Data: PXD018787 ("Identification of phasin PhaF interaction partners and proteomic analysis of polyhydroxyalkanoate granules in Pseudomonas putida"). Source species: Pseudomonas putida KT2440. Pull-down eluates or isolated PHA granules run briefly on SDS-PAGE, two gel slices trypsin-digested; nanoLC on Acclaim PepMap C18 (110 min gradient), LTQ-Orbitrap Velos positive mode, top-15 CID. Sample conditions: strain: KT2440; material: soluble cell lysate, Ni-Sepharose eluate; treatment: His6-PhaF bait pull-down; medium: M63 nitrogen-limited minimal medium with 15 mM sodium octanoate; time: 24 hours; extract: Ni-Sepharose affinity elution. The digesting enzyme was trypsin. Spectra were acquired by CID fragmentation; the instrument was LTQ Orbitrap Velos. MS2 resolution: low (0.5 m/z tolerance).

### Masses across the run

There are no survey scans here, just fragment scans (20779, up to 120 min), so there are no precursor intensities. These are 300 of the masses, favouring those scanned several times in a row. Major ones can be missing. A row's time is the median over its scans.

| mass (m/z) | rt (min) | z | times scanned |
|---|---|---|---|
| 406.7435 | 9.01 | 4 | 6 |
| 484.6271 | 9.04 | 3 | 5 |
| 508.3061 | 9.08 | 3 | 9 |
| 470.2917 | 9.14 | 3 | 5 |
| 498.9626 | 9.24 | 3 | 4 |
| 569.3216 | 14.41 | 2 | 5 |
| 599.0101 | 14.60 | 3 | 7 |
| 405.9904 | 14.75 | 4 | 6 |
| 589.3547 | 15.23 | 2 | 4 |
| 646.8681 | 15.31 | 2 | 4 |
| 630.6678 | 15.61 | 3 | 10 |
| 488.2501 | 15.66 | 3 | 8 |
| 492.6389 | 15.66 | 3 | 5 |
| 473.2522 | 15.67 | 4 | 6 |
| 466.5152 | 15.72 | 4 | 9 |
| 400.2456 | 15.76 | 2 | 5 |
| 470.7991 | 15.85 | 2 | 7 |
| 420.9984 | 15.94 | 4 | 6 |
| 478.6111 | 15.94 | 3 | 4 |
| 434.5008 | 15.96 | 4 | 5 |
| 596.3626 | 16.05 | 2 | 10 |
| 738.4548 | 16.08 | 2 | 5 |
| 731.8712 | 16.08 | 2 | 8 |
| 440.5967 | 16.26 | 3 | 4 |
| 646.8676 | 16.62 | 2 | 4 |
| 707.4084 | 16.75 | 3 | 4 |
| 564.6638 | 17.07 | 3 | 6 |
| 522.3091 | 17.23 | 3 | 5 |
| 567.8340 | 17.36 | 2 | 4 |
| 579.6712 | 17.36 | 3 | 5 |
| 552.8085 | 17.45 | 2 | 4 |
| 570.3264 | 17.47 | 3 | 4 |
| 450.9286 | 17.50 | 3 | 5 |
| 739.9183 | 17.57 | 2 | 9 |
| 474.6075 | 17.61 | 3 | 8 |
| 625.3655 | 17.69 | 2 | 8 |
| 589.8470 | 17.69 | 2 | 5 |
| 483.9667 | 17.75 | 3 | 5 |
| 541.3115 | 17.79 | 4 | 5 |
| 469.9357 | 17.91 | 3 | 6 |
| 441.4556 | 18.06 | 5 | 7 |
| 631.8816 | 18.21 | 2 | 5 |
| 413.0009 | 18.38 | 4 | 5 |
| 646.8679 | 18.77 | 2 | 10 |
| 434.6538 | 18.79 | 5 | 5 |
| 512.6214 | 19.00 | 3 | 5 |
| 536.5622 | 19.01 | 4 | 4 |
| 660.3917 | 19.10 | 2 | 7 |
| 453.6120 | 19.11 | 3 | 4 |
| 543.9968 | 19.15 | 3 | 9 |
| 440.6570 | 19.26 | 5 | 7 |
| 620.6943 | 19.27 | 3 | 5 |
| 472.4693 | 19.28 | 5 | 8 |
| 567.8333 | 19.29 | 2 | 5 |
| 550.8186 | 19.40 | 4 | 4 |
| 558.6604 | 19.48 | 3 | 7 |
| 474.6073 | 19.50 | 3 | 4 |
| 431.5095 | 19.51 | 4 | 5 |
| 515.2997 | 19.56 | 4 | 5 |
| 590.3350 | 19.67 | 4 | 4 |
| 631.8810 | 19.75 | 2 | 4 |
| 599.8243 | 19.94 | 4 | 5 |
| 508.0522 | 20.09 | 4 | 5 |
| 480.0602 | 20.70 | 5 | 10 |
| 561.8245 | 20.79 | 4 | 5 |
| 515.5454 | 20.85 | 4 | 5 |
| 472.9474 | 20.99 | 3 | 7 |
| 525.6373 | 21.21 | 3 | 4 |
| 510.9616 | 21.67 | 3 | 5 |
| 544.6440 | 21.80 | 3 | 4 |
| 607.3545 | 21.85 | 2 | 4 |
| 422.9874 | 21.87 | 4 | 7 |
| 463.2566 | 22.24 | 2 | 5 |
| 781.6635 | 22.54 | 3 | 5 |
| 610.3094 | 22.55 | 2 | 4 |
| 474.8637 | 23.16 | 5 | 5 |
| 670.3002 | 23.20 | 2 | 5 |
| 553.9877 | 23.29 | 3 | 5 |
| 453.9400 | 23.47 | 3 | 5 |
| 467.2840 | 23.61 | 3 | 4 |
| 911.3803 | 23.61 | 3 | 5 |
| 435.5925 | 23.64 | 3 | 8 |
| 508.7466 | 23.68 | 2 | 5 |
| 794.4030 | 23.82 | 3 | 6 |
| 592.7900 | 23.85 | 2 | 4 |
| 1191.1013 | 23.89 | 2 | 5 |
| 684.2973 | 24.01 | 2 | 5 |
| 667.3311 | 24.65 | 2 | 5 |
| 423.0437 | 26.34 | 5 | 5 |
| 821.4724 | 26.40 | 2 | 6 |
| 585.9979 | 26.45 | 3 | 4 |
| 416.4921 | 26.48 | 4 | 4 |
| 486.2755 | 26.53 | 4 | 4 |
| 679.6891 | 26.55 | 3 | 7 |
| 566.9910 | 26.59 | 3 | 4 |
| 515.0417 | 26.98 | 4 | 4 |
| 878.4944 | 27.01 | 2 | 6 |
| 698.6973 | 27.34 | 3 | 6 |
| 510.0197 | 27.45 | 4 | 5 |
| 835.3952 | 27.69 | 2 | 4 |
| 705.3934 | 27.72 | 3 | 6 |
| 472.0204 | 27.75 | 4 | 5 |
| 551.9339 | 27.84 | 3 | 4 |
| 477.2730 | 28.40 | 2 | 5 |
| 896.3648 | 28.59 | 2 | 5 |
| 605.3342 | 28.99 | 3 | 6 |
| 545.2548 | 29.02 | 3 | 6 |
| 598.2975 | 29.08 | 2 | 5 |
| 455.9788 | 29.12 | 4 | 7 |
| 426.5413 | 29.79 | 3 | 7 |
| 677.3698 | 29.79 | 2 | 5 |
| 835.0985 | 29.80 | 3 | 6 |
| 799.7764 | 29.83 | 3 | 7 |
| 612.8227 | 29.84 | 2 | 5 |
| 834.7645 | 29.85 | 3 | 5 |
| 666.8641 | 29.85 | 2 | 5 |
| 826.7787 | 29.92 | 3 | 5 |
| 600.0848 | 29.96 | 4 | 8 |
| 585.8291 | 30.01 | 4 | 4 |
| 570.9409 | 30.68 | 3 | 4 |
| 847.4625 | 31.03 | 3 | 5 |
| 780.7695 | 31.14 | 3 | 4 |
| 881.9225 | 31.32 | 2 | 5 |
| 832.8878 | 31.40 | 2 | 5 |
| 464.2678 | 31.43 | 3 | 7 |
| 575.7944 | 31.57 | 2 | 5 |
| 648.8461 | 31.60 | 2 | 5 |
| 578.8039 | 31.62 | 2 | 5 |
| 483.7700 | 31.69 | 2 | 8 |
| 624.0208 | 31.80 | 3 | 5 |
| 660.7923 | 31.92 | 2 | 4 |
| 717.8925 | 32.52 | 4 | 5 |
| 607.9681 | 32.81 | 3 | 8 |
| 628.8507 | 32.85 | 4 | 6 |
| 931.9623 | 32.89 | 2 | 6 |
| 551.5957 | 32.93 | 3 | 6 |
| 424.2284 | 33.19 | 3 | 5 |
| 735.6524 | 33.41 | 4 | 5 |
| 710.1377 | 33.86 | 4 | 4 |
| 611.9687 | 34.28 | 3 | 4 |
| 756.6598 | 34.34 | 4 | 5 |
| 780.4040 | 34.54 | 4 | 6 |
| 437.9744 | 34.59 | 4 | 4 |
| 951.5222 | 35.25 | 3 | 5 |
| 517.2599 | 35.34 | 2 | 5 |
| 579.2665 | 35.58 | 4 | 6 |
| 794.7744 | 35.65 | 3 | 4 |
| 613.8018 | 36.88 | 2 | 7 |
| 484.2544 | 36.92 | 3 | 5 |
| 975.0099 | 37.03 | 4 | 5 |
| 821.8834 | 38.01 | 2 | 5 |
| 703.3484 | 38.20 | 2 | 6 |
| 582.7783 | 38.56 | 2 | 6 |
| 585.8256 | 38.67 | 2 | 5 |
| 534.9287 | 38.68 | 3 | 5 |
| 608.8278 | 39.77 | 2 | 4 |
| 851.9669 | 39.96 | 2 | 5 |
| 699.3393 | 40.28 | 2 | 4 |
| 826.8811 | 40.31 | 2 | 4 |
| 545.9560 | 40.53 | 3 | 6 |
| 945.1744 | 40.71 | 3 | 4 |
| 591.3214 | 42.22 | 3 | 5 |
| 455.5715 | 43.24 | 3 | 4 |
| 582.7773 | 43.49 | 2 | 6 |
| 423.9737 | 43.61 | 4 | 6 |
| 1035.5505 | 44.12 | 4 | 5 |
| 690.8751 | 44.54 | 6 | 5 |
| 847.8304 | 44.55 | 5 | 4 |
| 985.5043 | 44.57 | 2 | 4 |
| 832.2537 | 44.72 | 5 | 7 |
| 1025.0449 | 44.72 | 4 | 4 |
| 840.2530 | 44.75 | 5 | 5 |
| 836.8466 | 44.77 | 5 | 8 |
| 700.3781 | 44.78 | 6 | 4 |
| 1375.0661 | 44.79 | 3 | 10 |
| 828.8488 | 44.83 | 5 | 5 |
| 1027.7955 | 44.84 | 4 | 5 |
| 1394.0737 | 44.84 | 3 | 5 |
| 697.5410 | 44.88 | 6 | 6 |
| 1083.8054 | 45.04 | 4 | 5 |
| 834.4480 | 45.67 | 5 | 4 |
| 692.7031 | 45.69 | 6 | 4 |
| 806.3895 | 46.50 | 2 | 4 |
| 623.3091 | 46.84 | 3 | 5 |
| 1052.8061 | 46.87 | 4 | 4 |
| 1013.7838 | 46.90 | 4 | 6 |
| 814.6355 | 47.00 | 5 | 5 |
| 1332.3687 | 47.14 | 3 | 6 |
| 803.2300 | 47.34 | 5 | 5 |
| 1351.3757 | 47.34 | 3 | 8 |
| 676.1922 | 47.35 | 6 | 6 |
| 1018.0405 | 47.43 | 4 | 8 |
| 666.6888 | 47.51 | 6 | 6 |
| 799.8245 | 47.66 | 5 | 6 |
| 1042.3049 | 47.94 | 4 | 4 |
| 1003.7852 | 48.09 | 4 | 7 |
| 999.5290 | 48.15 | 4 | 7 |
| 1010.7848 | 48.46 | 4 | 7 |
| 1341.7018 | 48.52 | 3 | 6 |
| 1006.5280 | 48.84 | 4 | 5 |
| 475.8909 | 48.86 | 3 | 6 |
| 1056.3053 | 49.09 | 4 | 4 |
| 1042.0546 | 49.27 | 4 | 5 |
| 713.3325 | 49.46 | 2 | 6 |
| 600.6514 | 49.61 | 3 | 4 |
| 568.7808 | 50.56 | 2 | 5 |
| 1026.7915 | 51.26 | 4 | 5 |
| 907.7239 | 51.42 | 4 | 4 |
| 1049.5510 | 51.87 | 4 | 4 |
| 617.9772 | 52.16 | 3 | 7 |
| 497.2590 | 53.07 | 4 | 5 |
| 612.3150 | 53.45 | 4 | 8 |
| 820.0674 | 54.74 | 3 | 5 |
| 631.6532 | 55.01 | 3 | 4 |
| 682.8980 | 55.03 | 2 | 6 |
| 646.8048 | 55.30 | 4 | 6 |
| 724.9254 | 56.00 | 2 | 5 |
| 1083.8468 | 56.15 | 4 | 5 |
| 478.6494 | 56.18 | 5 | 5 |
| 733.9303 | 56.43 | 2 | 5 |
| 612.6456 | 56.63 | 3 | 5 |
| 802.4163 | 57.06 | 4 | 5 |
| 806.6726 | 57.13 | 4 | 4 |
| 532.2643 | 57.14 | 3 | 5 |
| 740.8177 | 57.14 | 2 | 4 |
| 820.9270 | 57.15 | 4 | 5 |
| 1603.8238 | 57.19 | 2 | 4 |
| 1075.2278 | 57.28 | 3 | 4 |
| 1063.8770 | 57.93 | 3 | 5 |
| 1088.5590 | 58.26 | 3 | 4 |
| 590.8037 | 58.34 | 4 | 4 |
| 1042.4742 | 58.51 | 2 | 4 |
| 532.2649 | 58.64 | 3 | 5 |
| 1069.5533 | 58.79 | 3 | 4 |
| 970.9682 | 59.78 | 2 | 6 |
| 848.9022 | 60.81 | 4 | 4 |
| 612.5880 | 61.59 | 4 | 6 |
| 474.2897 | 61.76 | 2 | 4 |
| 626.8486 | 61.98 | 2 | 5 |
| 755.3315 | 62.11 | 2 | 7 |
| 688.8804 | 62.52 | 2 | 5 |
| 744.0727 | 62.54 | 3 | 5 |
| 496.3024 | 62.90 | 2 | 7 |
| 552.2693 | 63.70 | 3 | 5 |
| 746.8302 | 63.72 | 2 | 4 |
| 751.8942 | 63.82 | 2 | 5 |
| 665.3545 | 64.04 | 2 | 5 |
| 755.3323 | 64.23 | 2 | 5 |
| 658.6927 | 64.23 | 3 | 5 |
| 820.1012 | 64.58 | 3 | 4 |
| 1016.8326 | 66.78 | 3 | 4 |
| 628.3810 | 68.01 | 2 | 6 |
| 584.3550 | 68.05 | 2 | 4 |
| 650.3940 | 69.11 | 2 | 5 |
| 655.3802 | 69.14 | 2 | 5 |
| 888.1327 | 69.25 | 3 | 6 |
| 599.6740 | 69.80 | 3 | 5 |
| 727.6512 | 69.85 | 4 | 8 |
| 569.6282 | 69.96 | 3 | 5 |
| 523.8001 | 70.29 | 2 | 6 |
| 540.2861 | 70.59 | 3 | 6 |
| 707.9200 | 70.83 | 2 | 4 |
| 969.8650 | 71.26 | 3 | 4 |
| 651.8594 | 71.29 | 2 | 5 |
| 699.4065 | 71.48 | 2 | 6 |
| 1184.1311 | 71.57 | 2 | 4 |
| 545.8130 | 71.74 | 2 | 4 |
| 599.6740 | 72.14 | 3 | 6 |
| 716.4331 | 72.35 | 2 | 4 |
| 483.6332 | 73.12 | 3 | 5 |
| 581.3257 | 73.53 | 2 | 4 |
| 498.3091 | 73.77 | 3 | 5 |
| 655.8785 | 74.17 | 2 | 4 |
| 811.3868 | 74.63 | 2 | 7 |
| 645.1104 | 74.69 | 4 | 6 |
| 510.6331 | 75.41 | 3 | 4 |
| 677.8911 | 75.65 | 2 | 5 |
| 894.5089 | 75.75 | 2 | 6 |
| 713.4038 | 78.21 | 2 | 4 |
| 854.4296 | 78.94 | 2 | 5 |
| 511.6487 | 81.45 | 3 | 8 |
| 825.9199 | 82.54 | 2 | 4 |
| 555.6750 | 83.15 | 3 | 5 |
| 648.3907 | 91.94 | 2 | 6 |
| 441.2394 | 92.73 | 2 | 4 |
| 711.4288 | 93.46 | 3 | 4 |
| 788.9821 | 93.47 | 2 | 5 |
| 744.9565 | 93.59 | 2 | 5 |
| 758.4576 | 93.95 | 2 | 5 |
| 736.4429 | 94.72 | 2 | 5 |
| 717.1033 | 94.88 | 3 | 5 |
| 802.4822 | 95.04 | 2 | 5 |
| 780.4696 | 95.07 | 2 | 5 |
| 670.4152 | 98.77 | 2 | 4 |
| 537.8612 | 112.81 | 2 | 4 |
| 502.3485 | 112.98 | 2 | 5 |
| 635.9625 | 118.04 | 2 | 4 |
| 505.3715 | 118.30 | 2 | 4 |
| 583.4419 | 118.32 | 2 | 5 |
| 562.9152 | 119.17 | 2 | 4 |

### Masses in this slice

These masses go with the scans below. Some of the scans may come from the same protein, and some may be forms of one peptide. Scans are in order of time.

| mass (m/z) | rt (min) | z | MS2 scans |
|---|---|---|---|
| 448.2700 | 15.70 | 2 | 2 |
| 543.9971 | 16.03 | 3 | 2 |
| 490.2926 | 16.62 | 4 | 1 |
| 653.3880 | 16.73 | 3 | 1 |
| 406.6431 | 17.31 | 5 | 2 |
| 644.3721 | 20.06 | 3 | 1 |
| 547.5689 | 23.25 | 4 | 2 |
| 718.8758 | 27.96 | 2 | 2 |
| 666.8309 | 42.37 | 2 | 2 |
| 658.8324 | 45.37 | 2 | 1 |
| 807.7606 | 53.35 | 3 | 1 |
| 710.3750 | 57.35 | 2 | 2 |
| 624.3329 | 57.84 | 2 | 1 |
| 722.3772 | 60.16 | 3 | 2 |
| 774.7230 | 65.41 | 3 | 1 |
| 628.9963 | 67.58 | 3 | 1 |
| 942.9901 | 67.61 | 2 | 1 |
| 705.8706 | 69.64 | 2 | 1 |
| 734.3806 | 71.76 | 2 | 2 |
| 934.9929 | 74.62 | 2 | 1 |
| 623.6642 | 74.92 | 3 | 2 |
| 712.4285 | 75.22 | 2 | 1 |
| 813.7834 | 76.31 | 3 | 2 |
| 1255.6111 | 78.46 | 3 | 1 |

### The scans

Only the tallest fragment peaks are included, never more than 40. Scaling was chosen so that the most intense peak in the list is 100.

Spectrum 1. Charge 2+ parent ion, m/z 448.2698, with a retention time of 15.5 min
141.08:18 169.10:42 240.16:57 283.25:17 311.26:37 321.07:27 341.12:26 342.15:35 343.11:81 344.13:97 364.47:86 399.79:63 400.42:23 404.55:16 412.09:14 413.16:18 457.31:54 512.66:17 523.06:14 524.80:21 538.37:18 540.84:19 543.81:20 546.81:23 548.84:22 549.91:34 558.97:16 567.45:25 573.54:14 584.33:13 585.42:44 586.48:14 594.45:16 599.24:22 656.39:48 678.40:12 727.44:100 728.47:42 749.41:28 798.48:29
Leading candidate: PAAAKPAAAK
Estimated probability: 0.99
Source protein: Polyhydroxyalkanoate granule-associated protein GA2 (PP_5007, Q88D21)
Marked peaks: {"a2": 141.08, "b2": 169.10, "b3": 240.16, "a4": 283.25, "b4": 311.26, "y4-H2O": 342.15, "y8++": 364.47, "y9++": 399.79, "y5": 457.31, "y6": 585.42, "y6 isotope": 586.48, "y7": 656.39, "b8": 678.40, "y8": 727.44, "y8 isotope": 728.47, "b9": 749.41, "y9": 798.48}

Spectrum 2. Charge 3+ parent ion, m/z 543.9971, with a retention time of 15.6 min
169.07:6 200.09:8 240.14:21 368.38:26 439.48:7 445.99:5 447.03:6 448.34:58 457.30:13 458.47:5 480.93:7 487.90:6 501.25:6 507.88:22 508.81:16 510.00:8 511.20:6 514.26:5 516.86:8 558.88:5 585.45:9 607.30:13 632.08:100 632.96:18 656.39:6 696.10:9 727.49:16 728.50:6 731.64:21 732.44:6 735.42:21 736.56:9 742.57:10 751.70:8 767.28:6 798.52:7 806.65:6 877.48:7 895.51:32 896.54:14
Against scan 1, the neutral mass is about 734.44 Da heavier. The peaks in common include that scan's b2, b3, y5, y6, y7, y8 and y9. Shifted by that mass, divided by the ion's charge: scan 1's y8++ to 731.64 (y16++ here), y9++ to 767.28 (y17++ here).
Leading candidate: PAAKPAAKPAAAKPAAAK
Estimated probability: 0.99
Source protein: Polyhydroxyalkanoate granule-associated protein GA2 (PP_5007, Q88D21)
Marked peaks: {"b2": 169.07, "y2-H2O": 200.09, "b3": 240.14, "b8++ or b4": 368.38, "y10++": 448.34, "y5": 457.30, "y5 isotope": 458.47, "y6": 585.45, "b7": 607.30, "y14++": 632.08, "y7": 656.39, "y15++": 696.10, "y8": 727.49, "y8 isotope": 728.50, "y16++": 731.64, "b8": 735.42, "b8 isotope": 736.56, "b17++": 742.57, "y17++": 767.28, "y9": 798.52, "y10": 895.51, "y10 isotope": 896.54}

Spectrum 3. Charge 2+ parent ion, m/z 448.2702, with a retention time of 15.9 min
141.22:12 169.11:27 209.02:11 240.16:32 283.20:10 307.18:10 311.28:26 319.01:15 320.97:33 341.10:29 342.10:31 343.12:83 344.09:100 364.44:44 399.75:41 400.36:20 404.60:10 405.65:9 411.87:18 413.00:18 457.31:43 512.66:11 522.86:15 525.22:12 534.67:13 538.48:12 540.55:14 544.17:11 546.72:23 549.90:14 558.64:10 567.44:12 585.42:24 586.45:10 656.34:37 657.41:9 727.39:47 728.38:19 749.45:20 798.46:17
The same precursor as scan 1 and at about the same time. The peaks in common include scan 1's b9, y5, y6, y7, y8, y8++, y9 and y9++.
Leading candidate: PAAAKPAAAK
Estimated probability: 0.99
Source protein: Polyhydroxyalkanoate granule-associated protein GA2 (PP_5007, Q88D21)
Marked peaks: {"a2": 141.22, "b2": 169.11, "b3": 240.16, "a4": 283.20, "b4": 311.28, "y8++": 364.44, "y9++": 399.75, "y5": 457.31, "y6": 585.42, "y6 isotope": 586.45, "y7": 656.34, "y7 isotope": 657.41, "y8": 727.39, "y8 isotope": 728.38, "b9": 749.45, "y9": 798.46}

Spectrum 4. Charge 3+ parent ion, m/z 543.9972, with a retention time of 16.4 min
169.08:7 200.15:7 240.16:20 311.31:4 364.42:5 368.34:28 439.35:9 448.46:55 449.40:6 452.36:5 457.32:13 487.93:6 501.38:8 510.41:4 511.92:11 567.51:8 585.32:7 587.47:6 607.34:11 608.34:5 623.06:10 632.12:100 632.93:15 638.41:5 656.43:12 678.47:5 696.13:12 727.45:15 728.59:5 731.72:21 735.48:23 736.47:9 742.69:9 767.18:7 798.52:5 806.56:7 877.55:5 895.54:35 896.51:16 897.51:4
The same precursor as scan 2. The peaks in common include that scan's y8, y9, y10, y10++, y14++, y15++, y16++ and y17++.
Leading candidate: PAAKPAAKPAAAKPAAAK
Estimated probability: 0.99
Source protein: Polyhydroxyalkanoate granule-associated protein GA2 (PP_5007, Q88D21)
Marked peaks: {"b2": 169.08, "y2-H2O": 200.15, "b3": 240.16, "y8++": 364.42, "b8++ or b4": 368.34, "y5-H2O or y10-H2O++": 439.35, "y10++": 448.46, "b10++": 452.36, "y5": 457.32, "y17+++": 511.92, "y6": 585.32, "b13++": 587.47, "b7": 607.34, "b7 isotope": 608.34, "y14++": 632.12, "y7-H2O": 638.41, "y7": 656.43, "y15++": 696.13, "y8": 727.45, "y8 isotope": 728.59, "y16++": 731.72, "b8": 735.48, "b8 isotope": 736.47, "b17++": 742.69, "y17++": 767.18, "y9": 798.52, "y10": 895.54, "y10 isotope": 896.51}

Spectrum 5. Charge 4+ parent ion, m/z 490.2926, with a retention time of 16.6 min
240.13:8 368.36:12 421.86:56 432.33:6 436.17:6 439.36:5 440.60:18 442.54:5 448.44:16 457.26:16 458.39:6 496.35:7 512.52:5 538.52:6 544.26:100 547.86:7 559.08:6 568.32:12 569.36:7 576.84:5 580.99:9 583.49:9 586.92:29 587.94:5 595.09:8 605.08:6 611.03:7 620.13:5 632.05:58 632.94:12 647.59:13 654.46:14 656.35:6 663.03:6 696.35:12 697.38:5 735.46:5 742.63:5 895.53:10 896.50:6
Relative to scan 4, the neutral mass is about 328.17 Da heavier. Recurring here: scan 4's y5, y7, y10, y10++ and y14++. Moved by the same mass: scan 4's b3 to 568.32 (b6 here).
Leading candidate: AEKPAAKPAAKPAAAKPAAAK
Estimated probability: 0.99
Source protein: Polyhydroxyalkanoate granule-associated protein GA2 (PP_5007, Q88D21)
Marked peaks: {"y14+++": 421.86, "y10++": 448.44, "y5": 457.26, "y5 isotope": 458.39, "y11++": 512.52, "y18+++": 544.26, "y12++": 547.86, "b6": 568.32, "b12++": 580.99, "y13++": 583.49, "y19+++": 586.92, "y14++": 632.05, "y7": 656.35, "b7": 696.35, "b7 isotope": 697.38, "y10": 895.53, "y10 isotope": 896.50}

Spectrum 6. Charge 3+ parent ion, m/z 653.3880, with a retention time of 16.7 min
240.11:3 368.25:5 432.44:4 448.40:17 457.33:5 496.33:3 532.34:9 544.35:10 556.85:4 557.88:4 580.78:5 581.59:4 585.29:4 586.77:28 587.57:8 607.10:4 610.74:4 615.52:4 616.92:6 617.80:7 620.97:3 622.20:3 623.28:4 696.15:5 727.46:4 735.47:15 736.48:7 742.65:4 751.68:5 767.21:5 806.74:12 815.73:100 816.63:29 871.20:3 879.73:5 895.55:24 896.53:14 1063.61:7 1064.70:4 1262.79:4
The same neutral mass as scan 5, in a different charge state and at about the same time. Recurring here: that scan's b12++, y5, y10, y10++, y18+++ and y19+++.
Leading candidate: AEKPAAKPAAKPAAAKPAAAK
Estimated probability: 0.99
Source protein: Polyhydroxyalkanoate granule-associated protein GA2 (PP_5007, Q88D21)
Marked peaks: {"y10++": 448.40, "y5": 457.33, "b11++": 532.34, "y18+++": 544.35, "b12++": 580.78, "y6": 585.29, "y19+++": 586.77, "y15++": 696.15, "y8": 727.46, "b16-H2O++": 742.65, "b16++": 751.68, "y17++": 767.21, "y18++": 815.73, "y19++": 879.73, "y10": 895.55, "y10 isotope": 896.53, "b11": 1063.61, "b11 isotope": 1064.70, "y14": 1262.79}

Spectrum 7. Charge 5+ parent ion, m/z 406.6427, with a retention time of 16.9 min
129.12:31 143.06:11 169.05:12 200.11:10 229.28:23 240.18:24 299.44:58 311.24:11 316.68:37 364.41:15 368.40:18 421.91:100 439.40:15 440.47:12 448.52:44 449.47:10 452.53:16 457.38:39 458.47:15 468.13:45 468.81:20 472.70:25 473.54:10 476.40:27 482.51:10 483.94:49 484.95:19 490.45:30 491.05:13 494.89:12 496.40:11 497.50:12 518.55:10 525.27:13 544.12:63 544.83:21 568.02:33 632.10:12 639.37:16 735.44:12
Compared with scan 6, this peptide measures about 71.03 Da heavier. Recurring here: scan 6's y5, y10++ and y18+++. Shifted by that mass, divided by the ion's charge: scan 6's b11++ to 568.02 (b12++ here).
Leading candidate: AAEKPAAKPAAKPAAAKPAAAK
Estimated probability: 0.99
Source protein: Polyhydroxyalkanoate granule-associated protein GA2 (PP_5007, Q88D21)
Marked peaks: {"y1-H2O": 129.12, "b2": 143.06, "y2-H2O": 200.11, "y5++": 229.28, "y8++": 364.41, "y14+++": 421.91, "y10++": 448.52, "y5": 457.38, "y5 isotope": 458.47, "b11-H2O++": 494.89, "b17+++": 525.27, "y18+++": 544.12, "b12++": 568.02, "y14++": 632.10, "b7": 639.37}

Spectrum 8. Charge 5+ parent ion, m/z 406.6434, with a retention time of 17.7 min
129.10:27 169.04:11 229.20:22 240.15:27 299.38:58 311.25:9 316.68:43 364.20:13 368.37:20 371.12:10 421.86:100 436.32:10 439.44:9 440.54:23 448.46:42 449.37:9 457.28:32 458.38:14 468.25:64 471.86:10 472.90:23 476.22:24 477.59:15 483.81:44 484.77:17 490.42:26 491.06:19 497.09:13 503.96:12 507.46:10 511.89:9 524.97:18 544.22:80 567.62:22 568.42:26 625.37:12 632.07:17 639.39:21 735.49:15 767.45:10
The same precursor as scan 7. Recurring here: that scan's b7, y5, y5++, y10++, y14++, y14+++ and y18+++.
Leading candidate: AAEKPAAKPAAKPAAAKPAAAK
Estimated probability: 0.99
Source protein: Polyhydroxyalkanoate granule-associated protein GA2 (PP_5007, Q88D21)
Marked peaks: {"y1-H2O": 129.10, "y5++": 229.20, "y14+++": 421.86, "y10++": 448.46, "y5": 457.28, "b10++": 468.25, "b11++": 503.96, "y18+++": 544.22, "b6 or y6-NH3": 568.42, "y14++": 632.07, "b7": 639.39, "b8": 767.45}

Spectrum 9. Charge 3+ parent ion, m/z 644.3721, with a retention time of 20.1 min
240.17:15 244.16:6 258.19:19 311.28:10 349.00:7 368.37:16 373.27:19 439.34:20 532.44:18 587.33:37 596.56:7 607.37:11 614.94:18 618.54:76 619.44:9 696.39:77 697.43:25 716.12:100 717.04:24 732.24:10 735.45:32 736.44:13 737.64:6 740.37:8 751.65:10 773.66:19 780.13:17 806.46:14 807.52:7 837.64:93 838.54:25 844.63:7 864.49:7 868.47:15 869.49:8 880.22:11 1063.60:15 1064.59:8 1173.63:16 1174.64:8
Leading candidate: TAAEKPAAKPAAKPAAAKPAA
Estimated probability: 0.99
Source protein: Polyhydroxyalkanoate granule-associated protein GA2 (PP_5007, Q88D21)
Marked peaks: {"y3-H2O": 240.17, "b3": 244.16, "y3": 258.19, "y8++": 349.00, "b4": 373.27, "y12++": 532.44, "y19+++": 587.33, "y13++": 596.56, "b20+++": 614.94, "b13++": 618.54, "y8": 696.39, "y8 isotope": 697.43, "y16++": 716.12, "b8": 740.37, "b17++": 773.66, "y17++": 780.13, "y9-H2O": 806.46, "b18++": 837.64, "y18++": 844.63, "b9": 868.47, "b9 isotope": 869.49, "y19++": 880.22, "y12": 1063.60, "y12 isotope": 1064.59}

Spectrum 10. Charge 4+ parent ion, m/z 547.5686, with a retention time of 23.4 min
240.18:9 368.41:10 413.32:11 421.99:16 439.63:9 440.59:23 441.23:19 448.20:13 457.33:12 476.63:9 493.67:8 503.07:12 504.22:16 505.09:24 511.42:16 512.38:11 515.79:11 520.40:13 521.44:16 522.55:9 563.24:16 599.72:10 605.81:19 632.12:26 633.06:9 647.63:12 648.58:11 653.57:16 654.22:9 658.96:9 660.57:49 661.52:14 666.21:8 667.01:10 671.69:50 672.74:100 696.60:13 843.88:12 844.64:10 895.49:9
Leading candidate: TAAEKPAAK[Carbamidomethyl]PAAKPAAAKPAAAK
Estimated probability: 0.10
Alternative assignments: TAAEKPAAKPAAK[Carbamidomethyl]PAAAKPAAAK (prob. 0.10); [Carbamidomethyl]-TAAEKPAAKPAAKPAAAKPAAAK (prob. 0.05); TAAE[Carbamidomethyl]KPAAKPAAKPAAAKPAAAK (prob. 0.05)
Source protein: Polyhydroxyalkanoate granule-associated protein GA2 (PP_5007, Q88D21), if the peptide is right
Marked peaks for the first candidate: {"y5": 457.33, "y18+++": 563.24, "y14++": 632.12, "y21+++": 672.74, "y18++": 843.88, "y10": 895.49}

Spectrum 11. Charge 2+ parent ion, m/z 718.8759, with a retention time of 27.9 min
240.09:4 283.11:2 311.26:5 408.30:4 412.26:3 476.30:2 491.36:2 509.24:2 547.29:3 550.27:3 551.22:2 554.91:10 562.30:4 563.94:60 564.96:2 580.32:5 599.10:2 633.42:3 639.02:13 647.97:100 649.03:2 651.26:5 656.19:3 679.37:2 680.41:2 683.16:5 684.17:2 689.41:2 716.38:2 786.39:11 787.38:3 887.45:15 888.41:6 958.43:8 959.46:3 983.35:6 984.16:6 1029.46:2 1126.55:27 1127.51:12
Leading candidate: AAPAPAATAPAAGSNAK
Estimated probability: 0.98
Source protein: Acetyltransferase component of pyruvate dehydrogenase complex (aceF, Q88QZ6)
Marked peaks: {"b3": 240.09, "a4": 283.11, "b4": 311.26, "b5": 408.30, "y5": 476.30, "y6": 547.29, "b7": 550.27, "y13-H2O++": 554.91, "y13++": 563.94, "b8-H2O": 633.42, "y15-H2O++": 639.02, "y15++": 647.97, "b8": 651.26, "y9": 786.39, "y9 isotope": 787.38, "y10": 887.45, "y10 isotope": 888.41, "y11": 958.43, "y11 isotope": 959.46, "y13": 1126.55, "y13 isotope": 1127.51}

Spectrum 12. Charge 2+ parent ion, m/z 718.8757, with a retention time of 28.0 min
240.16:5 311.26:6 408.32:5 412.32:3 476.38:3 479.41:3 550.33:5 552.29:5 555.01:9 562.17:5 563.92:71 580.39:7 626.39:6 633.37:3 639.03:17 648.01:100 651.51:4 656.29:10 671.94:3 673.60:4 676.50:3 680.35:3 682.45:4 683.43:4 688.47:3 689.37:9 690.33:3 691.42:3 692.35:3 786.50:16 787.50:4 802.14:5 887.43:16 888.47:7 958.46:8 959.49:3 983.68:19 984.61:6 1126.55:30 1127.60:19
Same precursor as scan 11 and at about the same time. Recurring here: scan 11's b8, y5, y9, y10, y11, y13, y13++ and y15++.
Leading candidate: AAPAPAATAPAAGSNAK
Estimated probability: 0.98
Source protein: Acetyltransferase component of pyruvate dehydrogenase complex (aceF, Q88QZ6)
Marked peaks: {"b3": 240.16, "b4": 311.26, "b5": 408.32, "y5": 476.38, "b6": 479.41, "b7": 550.33, "y13-H2O++": 555.01, "y13++": 563.92, "b8-H2O": 633.37, "y15-H2O++": 639.03, "y15++": 648.01, "b8": 651.51, "y16++": 683.43, "y9": 786.50, "y9 isotope": 787.50, "y10": 887.43, "y10 isotope": 888.47, "y11": 958.46, "y11 isotope": 959.49, "y13": 1126.55, "y13 isotope": 1127.60}

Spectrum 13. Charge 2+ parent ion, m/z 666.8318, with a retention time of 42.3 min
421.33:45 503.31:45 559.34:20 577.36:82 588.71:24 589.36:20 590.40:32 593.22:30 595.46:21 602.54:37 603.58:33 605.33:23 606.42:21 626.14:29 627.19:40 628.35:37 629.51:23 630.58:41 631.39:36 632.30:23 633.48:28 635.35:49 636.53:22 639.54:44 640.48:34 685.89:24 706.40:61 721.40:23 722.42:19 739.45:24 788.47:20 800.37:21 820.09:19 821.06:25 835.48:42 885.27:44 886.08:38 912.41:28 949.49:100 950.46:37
Leading candidate: GVNINEEGVM[Oxidation]VR
Estimated probability: 0.99
Source protein: Adhesin (PP_0765, Q88PT3)
Marked peaks: {"y3": 421.33, "y5-H2O": 559.34, "y5": 577.36, "y6": 706.40, "b7-NH3": 739.45, "y7": 835.48, "b9": 912.41, "y8": 949.49, "y8 isotope": 950.46}

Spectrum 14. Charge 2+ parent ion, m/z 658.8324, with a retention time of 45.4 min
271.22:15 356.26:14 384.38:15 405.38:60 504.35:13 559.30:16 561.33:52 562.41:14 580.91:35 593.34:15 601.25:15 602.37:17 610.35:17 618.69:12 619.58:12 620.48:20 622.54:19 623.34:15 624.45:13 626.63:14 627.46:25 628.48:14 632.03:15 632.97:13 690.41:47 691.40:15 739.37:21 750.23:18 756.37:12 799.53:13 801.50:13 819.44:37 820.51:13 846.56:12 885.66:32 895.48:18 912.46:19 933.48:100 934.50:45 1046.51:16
Relative to scan 13, the neutral mass is about 16.00 Da lighter. The peaks in common include scan 13's b9. Moved by the same mass: that scan's y3 to 405.38, y5 to 561.33, y6 to 690.41, y7 to 819.44, y8 to 933.48.
Leading candidate: GVNINEEGVMVR
Estimated probability: 0.99
Source protein: Adhesin (PP_0765, Q88PT3)
Marked peaks: {"b3": 271.22, "a4": 356.26, "b4": 384.38, "y3": 405.38, "y4": 504.35, "y5": 561.33, "y5 isotope": 562.41, "y10++": 580.91, "b6-NH3": 610.35, "b6": 627.46, "y6": 690.41, "y6 isotope": 691.40, "b7-NH3": 739.37, "b7": 756.37, "y7": 819.44, "y7 isotope": 820.51, "b9-NH3": 895.48, "b9": 912.46, "y8": 933.48, "y8 isotope": 934.50, "y9": 1046.51}

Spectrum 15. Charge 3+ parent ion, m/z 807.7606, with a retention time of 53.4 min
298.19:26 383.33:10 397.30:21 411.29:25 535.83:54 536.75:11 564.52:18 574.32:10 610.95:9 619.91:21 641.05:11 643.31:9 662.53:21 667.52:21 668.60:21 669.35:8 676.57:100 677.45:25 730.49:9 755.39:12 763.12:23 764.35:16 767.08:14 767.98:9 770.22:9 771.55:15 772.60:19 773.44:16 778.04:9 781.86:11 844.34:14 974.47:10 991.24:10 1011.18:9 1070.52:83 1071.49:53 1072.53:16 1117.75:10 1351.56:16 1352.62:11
Leading candidate: AKE[Carbamidomethyl]APAAAGATGGAGIPPIPAVDFSK
Estimated probability: 0.10
Alternative assignments: [Carbamidomethyl]-AKEAPAAAGATGGAGIPPIPAVDFSK (prob. 0.10); AK[Carbamidomethyl]EAPAAAGATGGAGIPPIPAVDFSK (prob. 0.10)
Source protein: Acetyltransferase component of pyruvate dehydrogenase complex (aceF, Q88QZ6), if the peptide is right
Marked peaks for the first candidate: {"y5++": 298.19, "y10++": 535.83, "b15++": 619.91, "b16++": 676.57, "y7": 763.12, "b8": 767.08, "y10": 1070.52, "y10 isotope": 1071.49, "b16": 1351.56, "b16 isotope": 1352.62}

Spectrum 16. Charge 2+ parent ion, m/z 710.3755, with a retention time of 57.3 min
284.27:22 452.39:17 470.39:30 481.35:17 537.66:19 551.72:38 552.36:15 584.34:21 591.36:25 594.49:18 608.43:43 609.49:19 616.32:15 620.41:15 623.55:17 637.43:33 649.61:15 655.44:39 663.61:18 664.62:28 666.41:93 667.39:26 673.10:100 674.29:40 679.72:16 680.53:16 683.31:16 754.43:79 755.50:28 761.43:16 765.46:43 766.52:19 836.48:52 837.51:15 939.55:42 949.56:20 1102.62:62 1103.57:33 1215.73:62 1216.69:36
Leading candidate: AAAEQLAVK[Carbamidomethyl]YLEG
Estimated probability: 0.75
Source protein: Transcriptional regulator, TetR family (PP_5006, Q88D22), if the peptide is right
Marked peaks: {"b9++": 470.39, "y4": 481.35, "b6": 584.34, "b11++": 608.43, "b7-H2O": 637.43, "b7": 655.44, "y5": 666.41, "y5 isotope": 667.39, "b12++": 673.10, "b8": 754.43, "b8 isotope": 755.50, "y6": 765.46, "y6 isotope": 766.52, "y7": 836.48, "y7 isotope": 837.51, "b9": 939.55, "y8": 949.56, "b10": 1102.62, "b10 isotope": 1103.57, "b11": 1215.73, "b11 isotope": 1216.69}

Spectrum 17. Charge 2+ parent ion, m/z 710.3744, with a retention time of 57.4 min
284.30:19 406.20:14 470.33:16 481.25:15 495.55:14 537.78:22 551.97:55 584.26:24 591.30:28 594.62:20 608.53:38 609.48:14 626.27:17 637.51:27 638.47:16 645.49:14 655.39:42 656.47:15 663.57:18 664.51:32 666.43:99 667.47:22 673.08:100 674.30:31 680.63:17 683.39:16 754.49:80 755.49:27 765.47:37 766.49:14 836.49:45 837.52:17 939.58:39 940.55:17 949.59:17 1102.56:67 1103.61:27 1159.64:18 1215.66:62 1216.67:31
Leading candidate: AAAEQLAVK[Carbamidomethyl]YLEG
Estimated probability: 0.75
Source protein: Transcriptional regulator, TetR family (PP_5006, Q88D22), if the peptide is right
Marked peaks: {"b9++": 470.33, "y4": 481.25, "b10++": 551.97, "b6": 584.26, "b11++": 608.53, "b7": 655.39, "b7 isotope": 656.47, "y5": 666.43, "y5 isotope": 667.47, "b12++": 673.08, "b8": 754.49, "b8 isotope": 755.49, "y6": 765.47, "y6 isotope": 766.49, "y7": 836.49, "y7 isotope": 837.52, "b9": 939.58, "b9 isotope": 940.55, "y8": 949.59, "b10": 1102.56, "b10 isotope": 1103.61, "b11": 1215.66, "b11 isotope": 1216.67}

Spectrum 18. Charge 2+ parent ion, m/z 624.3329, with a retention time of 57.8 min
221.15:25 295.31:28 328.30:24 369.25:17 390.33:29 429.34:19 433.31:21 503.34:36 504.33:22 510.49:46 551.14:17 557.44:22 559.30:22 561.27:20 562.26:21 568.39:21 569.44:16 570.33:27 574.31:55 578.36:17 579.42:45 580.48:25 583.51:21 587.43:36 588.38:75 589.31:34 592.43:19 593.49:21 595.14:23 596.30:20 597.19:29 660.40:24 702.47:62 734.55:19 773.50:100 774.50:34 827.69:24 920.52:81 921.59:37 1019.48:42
Leading candidate: IDVFAQALEGGK
Estimated probability: 0.99
Source protein: Alpha-2-macroglobulin (yfhM, Q88QC4)
Marked peaks: {"b3": 328.30, "y4": 390.33, "y5": 503.34, "y10++": 510.49, "y6-NH3": 557.44, "y6": 574.31, "y7": 702.47, "y8": 773.50, "y8 isotope": 774.50, "y9": 920.52, "y9 isotope": 921.59, "y10": 1019.48}

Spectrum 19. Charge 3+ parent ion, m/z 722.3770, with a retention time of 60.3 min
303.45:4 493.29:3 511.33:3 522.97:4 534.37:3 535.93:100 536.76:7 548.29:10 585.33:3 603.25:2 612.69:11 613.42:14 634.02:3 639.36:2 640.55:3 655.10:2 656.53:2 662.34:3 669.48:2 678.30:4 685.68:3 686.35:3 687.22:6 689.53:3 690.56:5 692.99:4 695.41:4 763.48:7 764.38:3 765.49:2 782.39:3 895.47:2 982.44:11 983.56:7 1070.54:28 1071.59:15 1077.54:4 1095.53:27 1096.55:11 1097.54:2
Leading candidate: EAPAAAGATGGAGIPPIPAVDFSK
Estimated probability: 0.90
Source protein: Acetyltransferase component of pyruvate dehydrogenase complex (aceF, Q88QZ6)
Marked peaks: {"b6-H2O": 493.29, "b6": 511.33, "y10++": 535.93, "b14++": 548.29, "b8": 639.36, "y13++": 656.53, "y7": 763.48, "y7 isotope": 764.38, "b13": 982.44, "b13 isotope": 983.56, "y10": 1070.54, "y10 isotope": 1071.59, "b14-H2O": 1077.54, "b14": 1095.53, "b14 isotope": 1096.55}

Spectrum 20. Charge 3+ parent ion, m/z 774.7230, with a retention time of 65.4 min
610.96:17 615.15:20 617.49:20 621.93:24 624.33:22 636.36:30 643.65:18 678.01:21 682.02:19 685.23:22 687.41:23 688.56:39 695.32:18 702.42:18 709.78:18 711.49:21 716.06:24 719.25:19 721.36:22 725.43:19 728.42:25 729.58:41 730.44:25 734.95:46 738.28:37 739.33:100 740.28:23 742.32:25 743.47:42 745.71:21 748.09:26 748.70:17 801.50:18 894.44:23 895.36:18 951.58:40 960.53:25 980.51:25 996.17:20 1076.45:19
Leading candidate: EGQQLYQIDPAVYEATLANAK
Estimated probability: 0.90
Source protein: Probable efflux pump periplasmic linker TtgA (ttgA, Q88N30)
Marked peaks: {"y6": 617.49, "y12++": 624.33, "y13++": 682.02, "y7": 688.56, "b6": 719.25, "y14++": 738.28, "b17-H2O++": 951.58, "b8 or b17++": 960.53, "y9": 980.51}

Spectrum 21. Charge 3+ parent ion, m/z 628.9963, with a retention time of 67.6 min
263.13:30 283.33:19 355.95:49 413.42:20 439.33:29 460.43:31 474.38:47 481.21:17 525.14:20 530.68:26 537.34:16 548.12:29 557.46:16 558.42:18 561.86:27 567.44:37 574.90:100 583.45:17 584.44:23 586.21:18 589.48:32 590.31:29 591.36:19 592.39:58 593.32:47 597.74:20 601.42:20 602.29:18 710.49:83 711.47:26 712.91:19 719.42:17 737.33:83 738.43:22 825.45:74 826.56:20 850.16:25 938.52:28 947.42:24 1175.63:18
Leading candidate: FEEALM[Oxidation]PLLDPPLEVR
Estimated probability: 0.90
Source protein: Transcriptional regulator, TetR family (PP_5006, Q88D22)
Marked peaks: {"y6++": 355.95, "y7++": 413.42, "b8++": 474.38, "b9++": 530.68, "y10++": 574.90, "y6": 710.49, "y6 isotope": 711.47, "b6": 737.33, "b6 isotope": 738.43, "y7": 825.45, "y7 isotope": 826.56, "y8": 938.52, "b8": 947.42, "b10": 1175.63}

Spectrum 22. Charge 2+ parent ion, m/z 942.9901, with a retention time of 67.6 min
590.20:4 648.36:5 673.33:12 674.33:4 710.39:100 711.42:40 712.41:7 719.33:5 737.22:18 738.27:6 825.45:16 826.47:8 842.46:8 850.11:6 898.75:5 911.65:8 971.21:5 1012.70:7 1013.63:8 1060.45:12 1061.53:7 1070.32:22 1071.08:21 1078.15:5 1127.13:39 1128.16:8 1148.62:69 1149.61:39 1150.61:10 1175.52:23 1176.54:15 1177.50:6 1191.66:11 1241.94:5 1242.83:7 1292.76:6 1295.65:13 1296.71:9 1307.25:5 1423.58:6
The same neutral mass as scan 21, in a different charge state and at about the same time. Recurring here: scan 21's b6, b10, y6 and y7.
Leading candidate: FEEALM[Oxidation]PLLDPPLEVR
Estimated probability: 0.90
Source protein: Transcriptional regulator, TetR family (PP_5006, Q88D22)
Marked peaks: {"b5": 590.20, "y11++": 648.36, "y6": 710.39, "y6 isotope": 711.42, "b6-H2O": 719.33, "b6": 737.22, "b6 isotope": 738.27, "y7": 825.45, "y7 isotope": 826.47, "b9": 1060.45, "b9 isotope": 1061.53, "y10": 1148.62, "y10 isotope": 1149.61, "b10": 1175.52, "b10 isotope": 1176.54, "y11": 1295.65, "y11 isotope": 1296.71}

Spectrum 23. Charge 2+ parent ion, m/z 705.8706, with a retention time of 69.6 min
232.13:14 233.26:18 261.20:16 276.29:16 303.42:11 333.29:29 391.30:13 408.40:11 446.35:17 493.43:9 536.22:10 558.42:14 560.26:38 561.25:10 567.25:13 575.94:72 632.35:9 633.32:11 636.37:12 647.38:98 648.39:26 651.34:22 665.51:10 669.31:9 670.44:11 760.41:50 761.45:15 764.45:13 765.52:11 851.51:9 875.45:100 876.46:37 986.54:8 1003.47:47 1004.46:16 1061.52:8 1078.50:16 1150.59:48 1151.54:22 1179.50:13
Leading candidate: FLFQDLSNLTGR
Estimated probability: 0.99
Source protein: Transcriptional regulator, TetR family (PP_5006, Q88D22)
Marked peaks: {"y2": 232.13, "a2": 233.26, "b2": 261.20, "y3": 333.29, "y4": 446.35, "y9-H2O++": 493.43, "b4": 536.22, "y5": 560.26, "y5 isotope": 561.25, "y10++": 575.94, "y11++": 632.35, "b5-H2O": 633.32, "y6": 647.38, "y6 isotope": 648.39, "b5": 651.34, "y7": 760.41, "y7 isotope": 761.45, "b6": 764.45, "b7": 851.51, "y8": 875.45, "y8 isotope": 876.46, "y9-NH3": 986.54, "y9": 1003.47, "y9 isotope": 1004.46, "b9-NH3": 1061.52, "b9": 1078.50, "y10": 1150.59, "y10 isotope": 1151.54, "b10": 1179.50}

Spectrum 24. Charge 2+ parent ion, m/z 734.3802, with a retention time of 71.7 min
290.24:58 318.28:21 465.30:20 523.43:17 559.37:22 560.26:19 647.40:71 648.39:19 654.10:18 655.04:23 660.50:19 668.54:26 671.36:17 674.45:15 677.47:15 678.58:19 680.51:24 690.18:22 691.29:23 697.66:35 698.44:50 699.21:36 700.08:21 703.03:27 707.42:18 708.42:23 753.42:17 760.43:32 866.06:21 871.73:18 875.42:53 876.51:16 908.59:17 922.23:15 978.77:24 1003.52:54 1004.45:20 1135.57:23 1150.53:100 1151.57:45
Against scan 23, this peptide measures about 57.02 Da heavier. Shared peaks include scan 23's y6, y7, y8, y9 and y10. Shifted by that mass: that scan's b2 to 318.28, b5 to 708.42, b7 to 908.59, b9 to 1135.57.
Leading candidate: [Carbamidomethyl]-FLFQDLSNLTGR
Estimated probability: 0.60
Source protein: Transcriptional regulator, TetR family (PP_5006, Q88D22), if the peptide is right
Marked peaks: {"a2": 290.24, "b2": 318.28, "b3": 465.30, "y6": 647.40, "y6 isotope": 648.39, "b5-NH3": 691.29, "b5": 708.42, "y7": 760.43, "y8": 875.42, "y8 isotope": 876.51, "b7": 908.59, "y9": 1003.52, "b9": 1135.57, "y10": 1150.53, "y10 isotope": 1151.57}

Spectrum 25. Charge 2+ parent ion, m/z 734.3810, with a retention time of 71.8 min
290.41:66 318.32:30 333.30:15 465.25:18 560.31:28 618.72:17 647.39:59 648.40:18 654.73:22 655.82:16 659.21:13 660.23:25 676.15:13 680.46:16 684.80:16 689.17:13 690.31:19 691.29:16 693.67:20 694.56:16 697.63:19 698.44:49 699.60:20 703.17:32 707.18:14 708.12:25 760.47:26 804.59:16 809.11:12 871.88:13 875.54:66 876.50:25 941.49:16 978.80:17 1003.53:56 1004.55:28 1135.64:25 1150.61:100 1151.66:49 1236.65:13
Against scan 23, this peptide measures about 57.02 Da heavier. Shared peaks include that scan's y3, y5, y6, y7, y8, y9 and y10. Shifted by that mass: scan 23's b2 to 318.32, b9 to 1135.64, b10 to 1236.65.
Leading candidate: [Carbamidomethyl]-FLFQDLSNLTGR
Estimated probability: 0.60
Source protein: Transcriptional regulator, TetR family (PP_5006, Q88D22), if the peptide is right
Marked peaks: {"a2": 290.41, "b2": 318.32, "y3": 333.30, "b3": 465.25, "y5": 560.31, "y6": 647.39, "y6 isotope": 648.40, "a5": 680.46, "b5-H2O": 690.31, "y7": 760.47, "y8": 875.54, "y8 isotope": 876.50, "y9": 1003.53, "b9": 1135.64, "y10": 1150.61, "y10 isotope": 1151.66, "b10": 1236.65}

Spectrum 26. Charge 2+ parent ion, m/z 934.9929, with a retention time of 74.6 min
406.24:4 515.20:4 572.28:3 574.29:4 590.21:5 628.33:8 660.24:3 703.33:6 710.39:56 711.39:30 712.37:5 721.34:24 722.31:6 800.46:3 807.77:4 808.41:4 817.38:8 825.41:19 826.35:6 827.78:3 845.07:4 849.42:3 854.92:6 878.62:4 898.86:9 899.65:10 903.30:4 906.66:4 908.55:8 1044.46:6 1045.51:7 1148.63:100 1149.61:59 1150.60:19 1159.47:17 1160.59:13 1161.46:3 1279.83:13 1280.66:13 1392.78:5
Relative to scan 22, this peptide measures about 15.99 Da lighter. The peaks in common include that scan's b5, y6, y7 and y10. Shifted by that mass: that scan's b6 to 721.34, b9 to 1044.46, b10 to 1159.47, y11 to 1279.83.
Leading candidate: FEEALMPLLDPPLEVR
Estimated probability: 0.90
Source protein: Transcriptional regulator, TetR family (PP_5006, Q88D22)
Marked peaks: {"b3": 406.24, "b5-H2O": 572.28, "b5": 590.21, "b6-H2O": 703.33, "y6": 710.39, "y6 isotope": 711.39, "b6": 721.34, "b6 isotope": 722.31, "b7-H2O": 800.46, "y7-NH3": 808.41, "y7": 825.41, "y7 isotope": 826.35, "b9": 1044.46, "y10": 1148.63, "y10 isotope": 1149.61, "b10": 1159.47, "b10 isotope": 1160.59, "y11": 1279.83, "y11 isotope": 1280.66, "y12": 1392.78}

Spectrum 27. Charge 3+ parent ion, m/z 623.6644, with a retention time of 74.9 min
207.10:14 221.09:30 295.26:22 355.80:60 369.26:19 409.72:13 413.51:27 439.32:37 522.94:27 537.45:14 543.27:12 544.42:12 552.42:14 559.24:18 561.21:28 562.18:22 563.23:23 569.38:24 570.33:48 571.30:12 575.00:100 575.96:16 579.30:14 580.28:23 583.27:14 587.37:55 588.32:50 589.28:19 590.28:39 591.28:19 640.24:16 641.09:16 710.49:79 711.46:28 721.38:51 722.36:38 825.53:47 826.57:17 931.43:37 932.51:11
The same neutral mass as scan 26, at another charge and at about the same time. The peaks in common include scan 26's b5, b6, y6 and y7.
Leading candidate: FEEALMPLLDPPLEVR
Estimated probability: 0.90
Source protein: Transcriptional regulator, TetR family (PP_5006, Q88D22)
Marked peaks: {"y6++": 355.80, "y7++": 413.51, "b9++": 522.94, "y10++": 575.00, "b10++": 580.28, "b5": 590.28, "b5 isotope": 591.28, "y6": 710.49, "y6 isotope": 711.46, "b6": 721.38, "y7": 825.53, "y7 isotope": 826.57, "b8": 931.43, "b8 isotope": 932.51}

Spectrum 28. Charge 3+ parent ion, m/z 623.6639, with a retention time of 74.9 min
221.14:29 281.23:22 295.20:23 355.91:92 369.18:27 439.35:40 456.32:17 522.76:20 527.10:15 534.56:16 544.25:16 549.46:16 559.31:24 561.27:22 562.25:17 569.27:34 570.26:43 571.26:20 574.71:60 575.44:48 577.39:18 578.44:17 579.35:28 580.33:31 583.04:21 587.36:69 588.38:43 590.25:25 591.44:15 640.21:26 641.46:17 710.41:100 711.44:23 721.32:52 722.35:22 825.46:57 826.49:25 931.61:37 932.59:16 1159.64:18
Same neutral mass as scan 26, at another charge and at about the same time. Shared peaks include scan 26's b5, b6, b10, y6 and y7.
Leading candidate: FEEALMPLLDPPLEVR
Estimated probability: 0.90
Source protein: Transcriptional regulator, TetR family (PP_5006, Q88D22)
Marked peaks: {"y6++": 355.91, "b9++": 522.76, "y10++": 574.71, "b10++": 580.33, "b5": 590.25, "y11++": 640.21, "y6": 710.41, "y6 isotope": 711.44, "b6": 721.32, "b6 isotope": 722.35, "y7": 825.46, "y7 isotope": 826.49, "b10": 1159.64}

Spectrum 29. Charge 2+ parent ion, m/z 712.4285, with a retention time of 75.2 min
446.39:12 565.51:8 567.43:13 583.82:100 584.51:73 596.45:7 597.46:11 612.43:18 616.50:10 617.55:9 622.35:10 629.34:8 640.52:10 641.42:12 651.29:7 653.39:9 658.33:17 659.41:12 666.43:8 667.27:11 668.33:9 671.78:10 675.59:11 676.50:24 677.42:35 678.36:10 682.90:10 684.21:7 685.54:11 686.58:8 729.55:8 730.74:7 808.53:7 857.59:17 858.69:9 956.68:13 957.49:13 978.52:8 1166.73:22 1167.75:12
Leading candidate: SGLPLVQLAVALDK
Estimated probability: 0.99
Source protein: Alpha-2-macroglobulin (yfhM, Q88QC4)
Marked peaks: {"y4": 446.39, "b6": 567.43, "y11++": 583.82, "y6": 616.50, "y12++": 640.52, "b7-H2O": 677.42, "b7-H2O isotope": 678.36, "y7": 729.55, "b8": 808.53, "y8": 857.59, "y8 isotope": 858.69, "y9": 956.68, "y11": 1166.73, "y11 isotope": 1167.75}

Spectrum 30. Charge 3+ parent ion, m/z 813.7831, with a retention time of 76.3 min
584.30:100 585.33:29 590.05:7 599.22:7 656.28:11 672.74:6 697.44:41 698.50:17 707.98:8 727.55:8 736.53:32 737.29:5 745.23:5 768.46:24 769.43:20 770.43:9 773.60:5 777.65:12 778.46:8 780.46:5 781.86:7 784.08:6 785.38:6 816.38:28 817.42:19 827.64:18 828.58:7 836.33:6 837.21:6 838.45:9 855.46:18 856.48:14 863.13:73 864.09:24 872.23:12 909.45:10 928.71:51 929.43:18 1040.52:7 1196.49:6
Leading candidate: APIFSATGAPPSVFAGLSALPAQLR
Estimated probability: 0.90
Source protein: Adhesin (PP_0765, Q88PT3)
Marked peaks: {"y5": 584.30, "y5 isotope": 585.33, "y6": 697.44, "y6 isotope": 698.50, "b15++": 707.98, "b16-H2O++": 727.55, "b16++": 736.53, "b8": 745.23, "y7": 768.46, "b9": 816.38, "b9 isotope": 817.42, "b18-H2O++": 827.64, "b18++": 836.33, "y8-NH3": 838.45, "y8": 855.46, "b19-H2O++": 863.13, "b19++": 872.23, "b20++": 928.71, "b13": 1196.49}

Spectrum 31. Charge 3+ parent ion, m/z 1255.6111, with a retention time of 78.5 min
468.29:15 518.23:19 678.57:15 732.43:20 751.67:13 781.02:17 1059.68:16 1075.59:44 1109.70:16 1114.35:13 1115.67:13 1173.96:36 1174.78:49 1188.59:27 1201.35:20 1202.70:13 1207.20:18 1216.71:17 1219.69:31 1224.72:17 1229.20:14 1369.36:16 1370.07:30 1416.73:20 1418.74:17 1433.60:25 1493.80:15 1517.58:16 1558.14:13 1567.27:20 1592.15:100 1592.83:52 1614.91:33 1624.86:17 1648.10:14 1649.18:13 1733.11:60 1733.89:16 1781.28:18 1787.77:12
Leading candidate: EAVPALPGYQFGSVTETDLNQDLELDEVTLDQAGK selected as M+2
Estimated probability: 0.45
Alternative assignments: EAVPALPGYQFGSVTETDLN[Deamidated]QDLELDEVTLDQAGK selected as M+1 (prob. 0.30); EAVPALPGYQFGSVTETDLNQ[Deamidated]DLELDEVTLDQAGK selected as M+1 (prob. 0.10)
Source protein: Alpha-2-macroglobulin (yfhM, Q88QC4)
Marked peaks for the first candidate: {"b5": 468.29, "y5": 518.23, "y7": 732.43, "y10": 1075.59, "b21++": 1109.70, "y21++": 1173.96, "y11": 1188.59, "a12": 1202.70, "y25++": 1369.36, "b14": 1416.73, "y26++": 1433.60, "y29++": 1592.15, "y16": 1787.77}

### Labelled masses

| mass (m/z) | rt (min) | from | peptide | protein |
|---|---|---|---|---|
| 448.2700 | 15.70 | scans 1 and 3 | PAAAKPAAAK | Polyhydroxyalkanoate granule-associated protein GA2 (Q88D21) |
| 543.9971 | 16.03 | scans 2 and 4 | PAAKPAAKPAAAKPAAAK | Polyhydroxyalkanoate granule-associated protein GA2 (Q88D21) |
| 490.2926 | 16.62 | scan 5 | AEKPAAKPAAKPAAAKPAAAK | Polyhydroxyalkanoate granule-associated protein GA2 (Q88D21) |
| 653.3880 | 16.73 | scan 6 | AEKPAAKPAAKPAAAKPAAAK | Polyhydroxyalkanoate granule-associated protein GA2 (Q88D21) |
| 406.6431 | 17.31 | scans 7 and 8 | AAEKPAAKPAAKPAAAKPAAAK | Polyhydroxyalkanoate granule-associated protein GA2 (Q88D21) |
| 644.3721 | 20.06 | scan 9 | TAAEKPAAKPAAKPAAAKPAA | Polyhydroxyalkanoate granule-associated protein GA2 (Q88D21) |
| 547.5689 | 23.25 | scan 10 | TAAEKPAAK[Carbamidomethyl]PAAKPAAAKPAAAK (only a guess) | Polyhydroxyalkanoate granule-associated protein GA2 (Q88D21), if the peptide is right |
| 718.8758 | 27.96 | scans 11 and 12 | AAPAPAATAPAAGSNAK | aceF |
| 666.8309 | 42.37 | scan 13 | GVNINEEGVM[Oxidation]VR | Adhesin (Q88PT3) |
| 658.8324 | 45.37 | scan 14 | GVNINEEGVMVR | Adhesin (Q88PT3) |
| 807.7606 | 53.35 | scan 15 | AKE[Carbamidomethyl]APAAAGATGGAGIPPIPAVDFSK (only a guess) | aceF, if the peptide is right |
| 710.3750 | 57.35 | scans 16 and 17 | AAAEQLAVK[Carbamidomethyl]YLEG (uncertain) | Transcriptional regulator, TetR family (Q88D22), if the peptide is right |
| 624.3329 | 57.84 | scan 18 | IDVFAQALEGGK | yfhM |
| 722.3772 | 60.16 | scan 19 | EAPAAAGATGGAGIPPIPAVDFSK | aceF |
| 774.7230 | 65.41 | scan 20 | EGQQLYQIDPAVYEATLANAK | ttgA |
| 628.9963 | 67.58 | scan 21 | FEEALM[Oxidation]PLLDPPLEVR | Transcriptional regulator, TetR family (Q88D22) |
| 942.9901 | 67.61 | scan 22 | FEEALM[Oxidation]PLLDPPLEVR | Transcriptional regulator, TetR family (Q88D22) |
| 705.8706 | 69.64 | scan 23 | FLFQDLSNLTGR | Transcriptional regulator, TetR family (Q88D22) |
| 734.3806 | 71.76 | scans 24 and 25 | [Carbamidomethyl]-FLFQDLSNLTGR (uncertain) | Transcriptional regulator, TetR family (Q88D22), if the peptide is right |
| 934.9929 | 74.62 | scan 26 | FEEALMPLLDPPLEVR | Transcriptional regulator, TetR family (Q88D22) |
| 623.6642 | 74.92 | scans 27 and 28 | FEEALMPLLDPPLEVR | Transcriptional regulator, TetR family (Q88D22) |
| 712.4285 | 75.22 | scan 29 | SGLPLVQLAVALDK | yfhM |
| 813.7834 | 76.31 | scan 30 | APIFSATGAPPSVFAGLSALPAQLR | Adhesin (Q88PT3) |
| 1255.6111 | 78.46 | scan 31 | EAVPALPGYQFGSVTETDLNQDLELDEVTLDQAGK selected as M+2 (uncertain) | yfhM |

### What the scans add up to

- Scans 1, 2, 3, 4, 5, 6, 7, 8 and 9: 5 peptides of Polyhydroxyalkanoate granule-associated protein GA2 (PP_5007, Q88D21). These scans cover residues 187-209 of its 261 residues. Scan 10 may belong here too.
- Scans 11, 12 and 19: 2 peptides of Acetyltransferase component of pyruvate dehydrogenase complex (aceF, Q88QZ6). These scans cover residues 227-243 and 291-314 of its 546 residues. Scan 15 may belong here too.
- Scans 13, 14 and 30: 2 peptides of Adhesin (PP_0765, Q88PT3). These scans cover residues 276-287 and 326-350 of its 628 residues.
- Scans 18, 29 and 31: 3 peptides of Alpha-2-macroglobulin (yfhM, Q88QC4). These scans cover residues 296-307, 528-562 and 1318-1331 of its 1633 residues.
- Scans 21, 22, 23, 26, 27 and 28: 2 peptides of Transcriptional regulator, TetR family (PP_5006, Q88D22). These scans cover residues 57-72 and 94-105 of its 204 residues. Scans 16, 17, 24 and 25 may belong here too.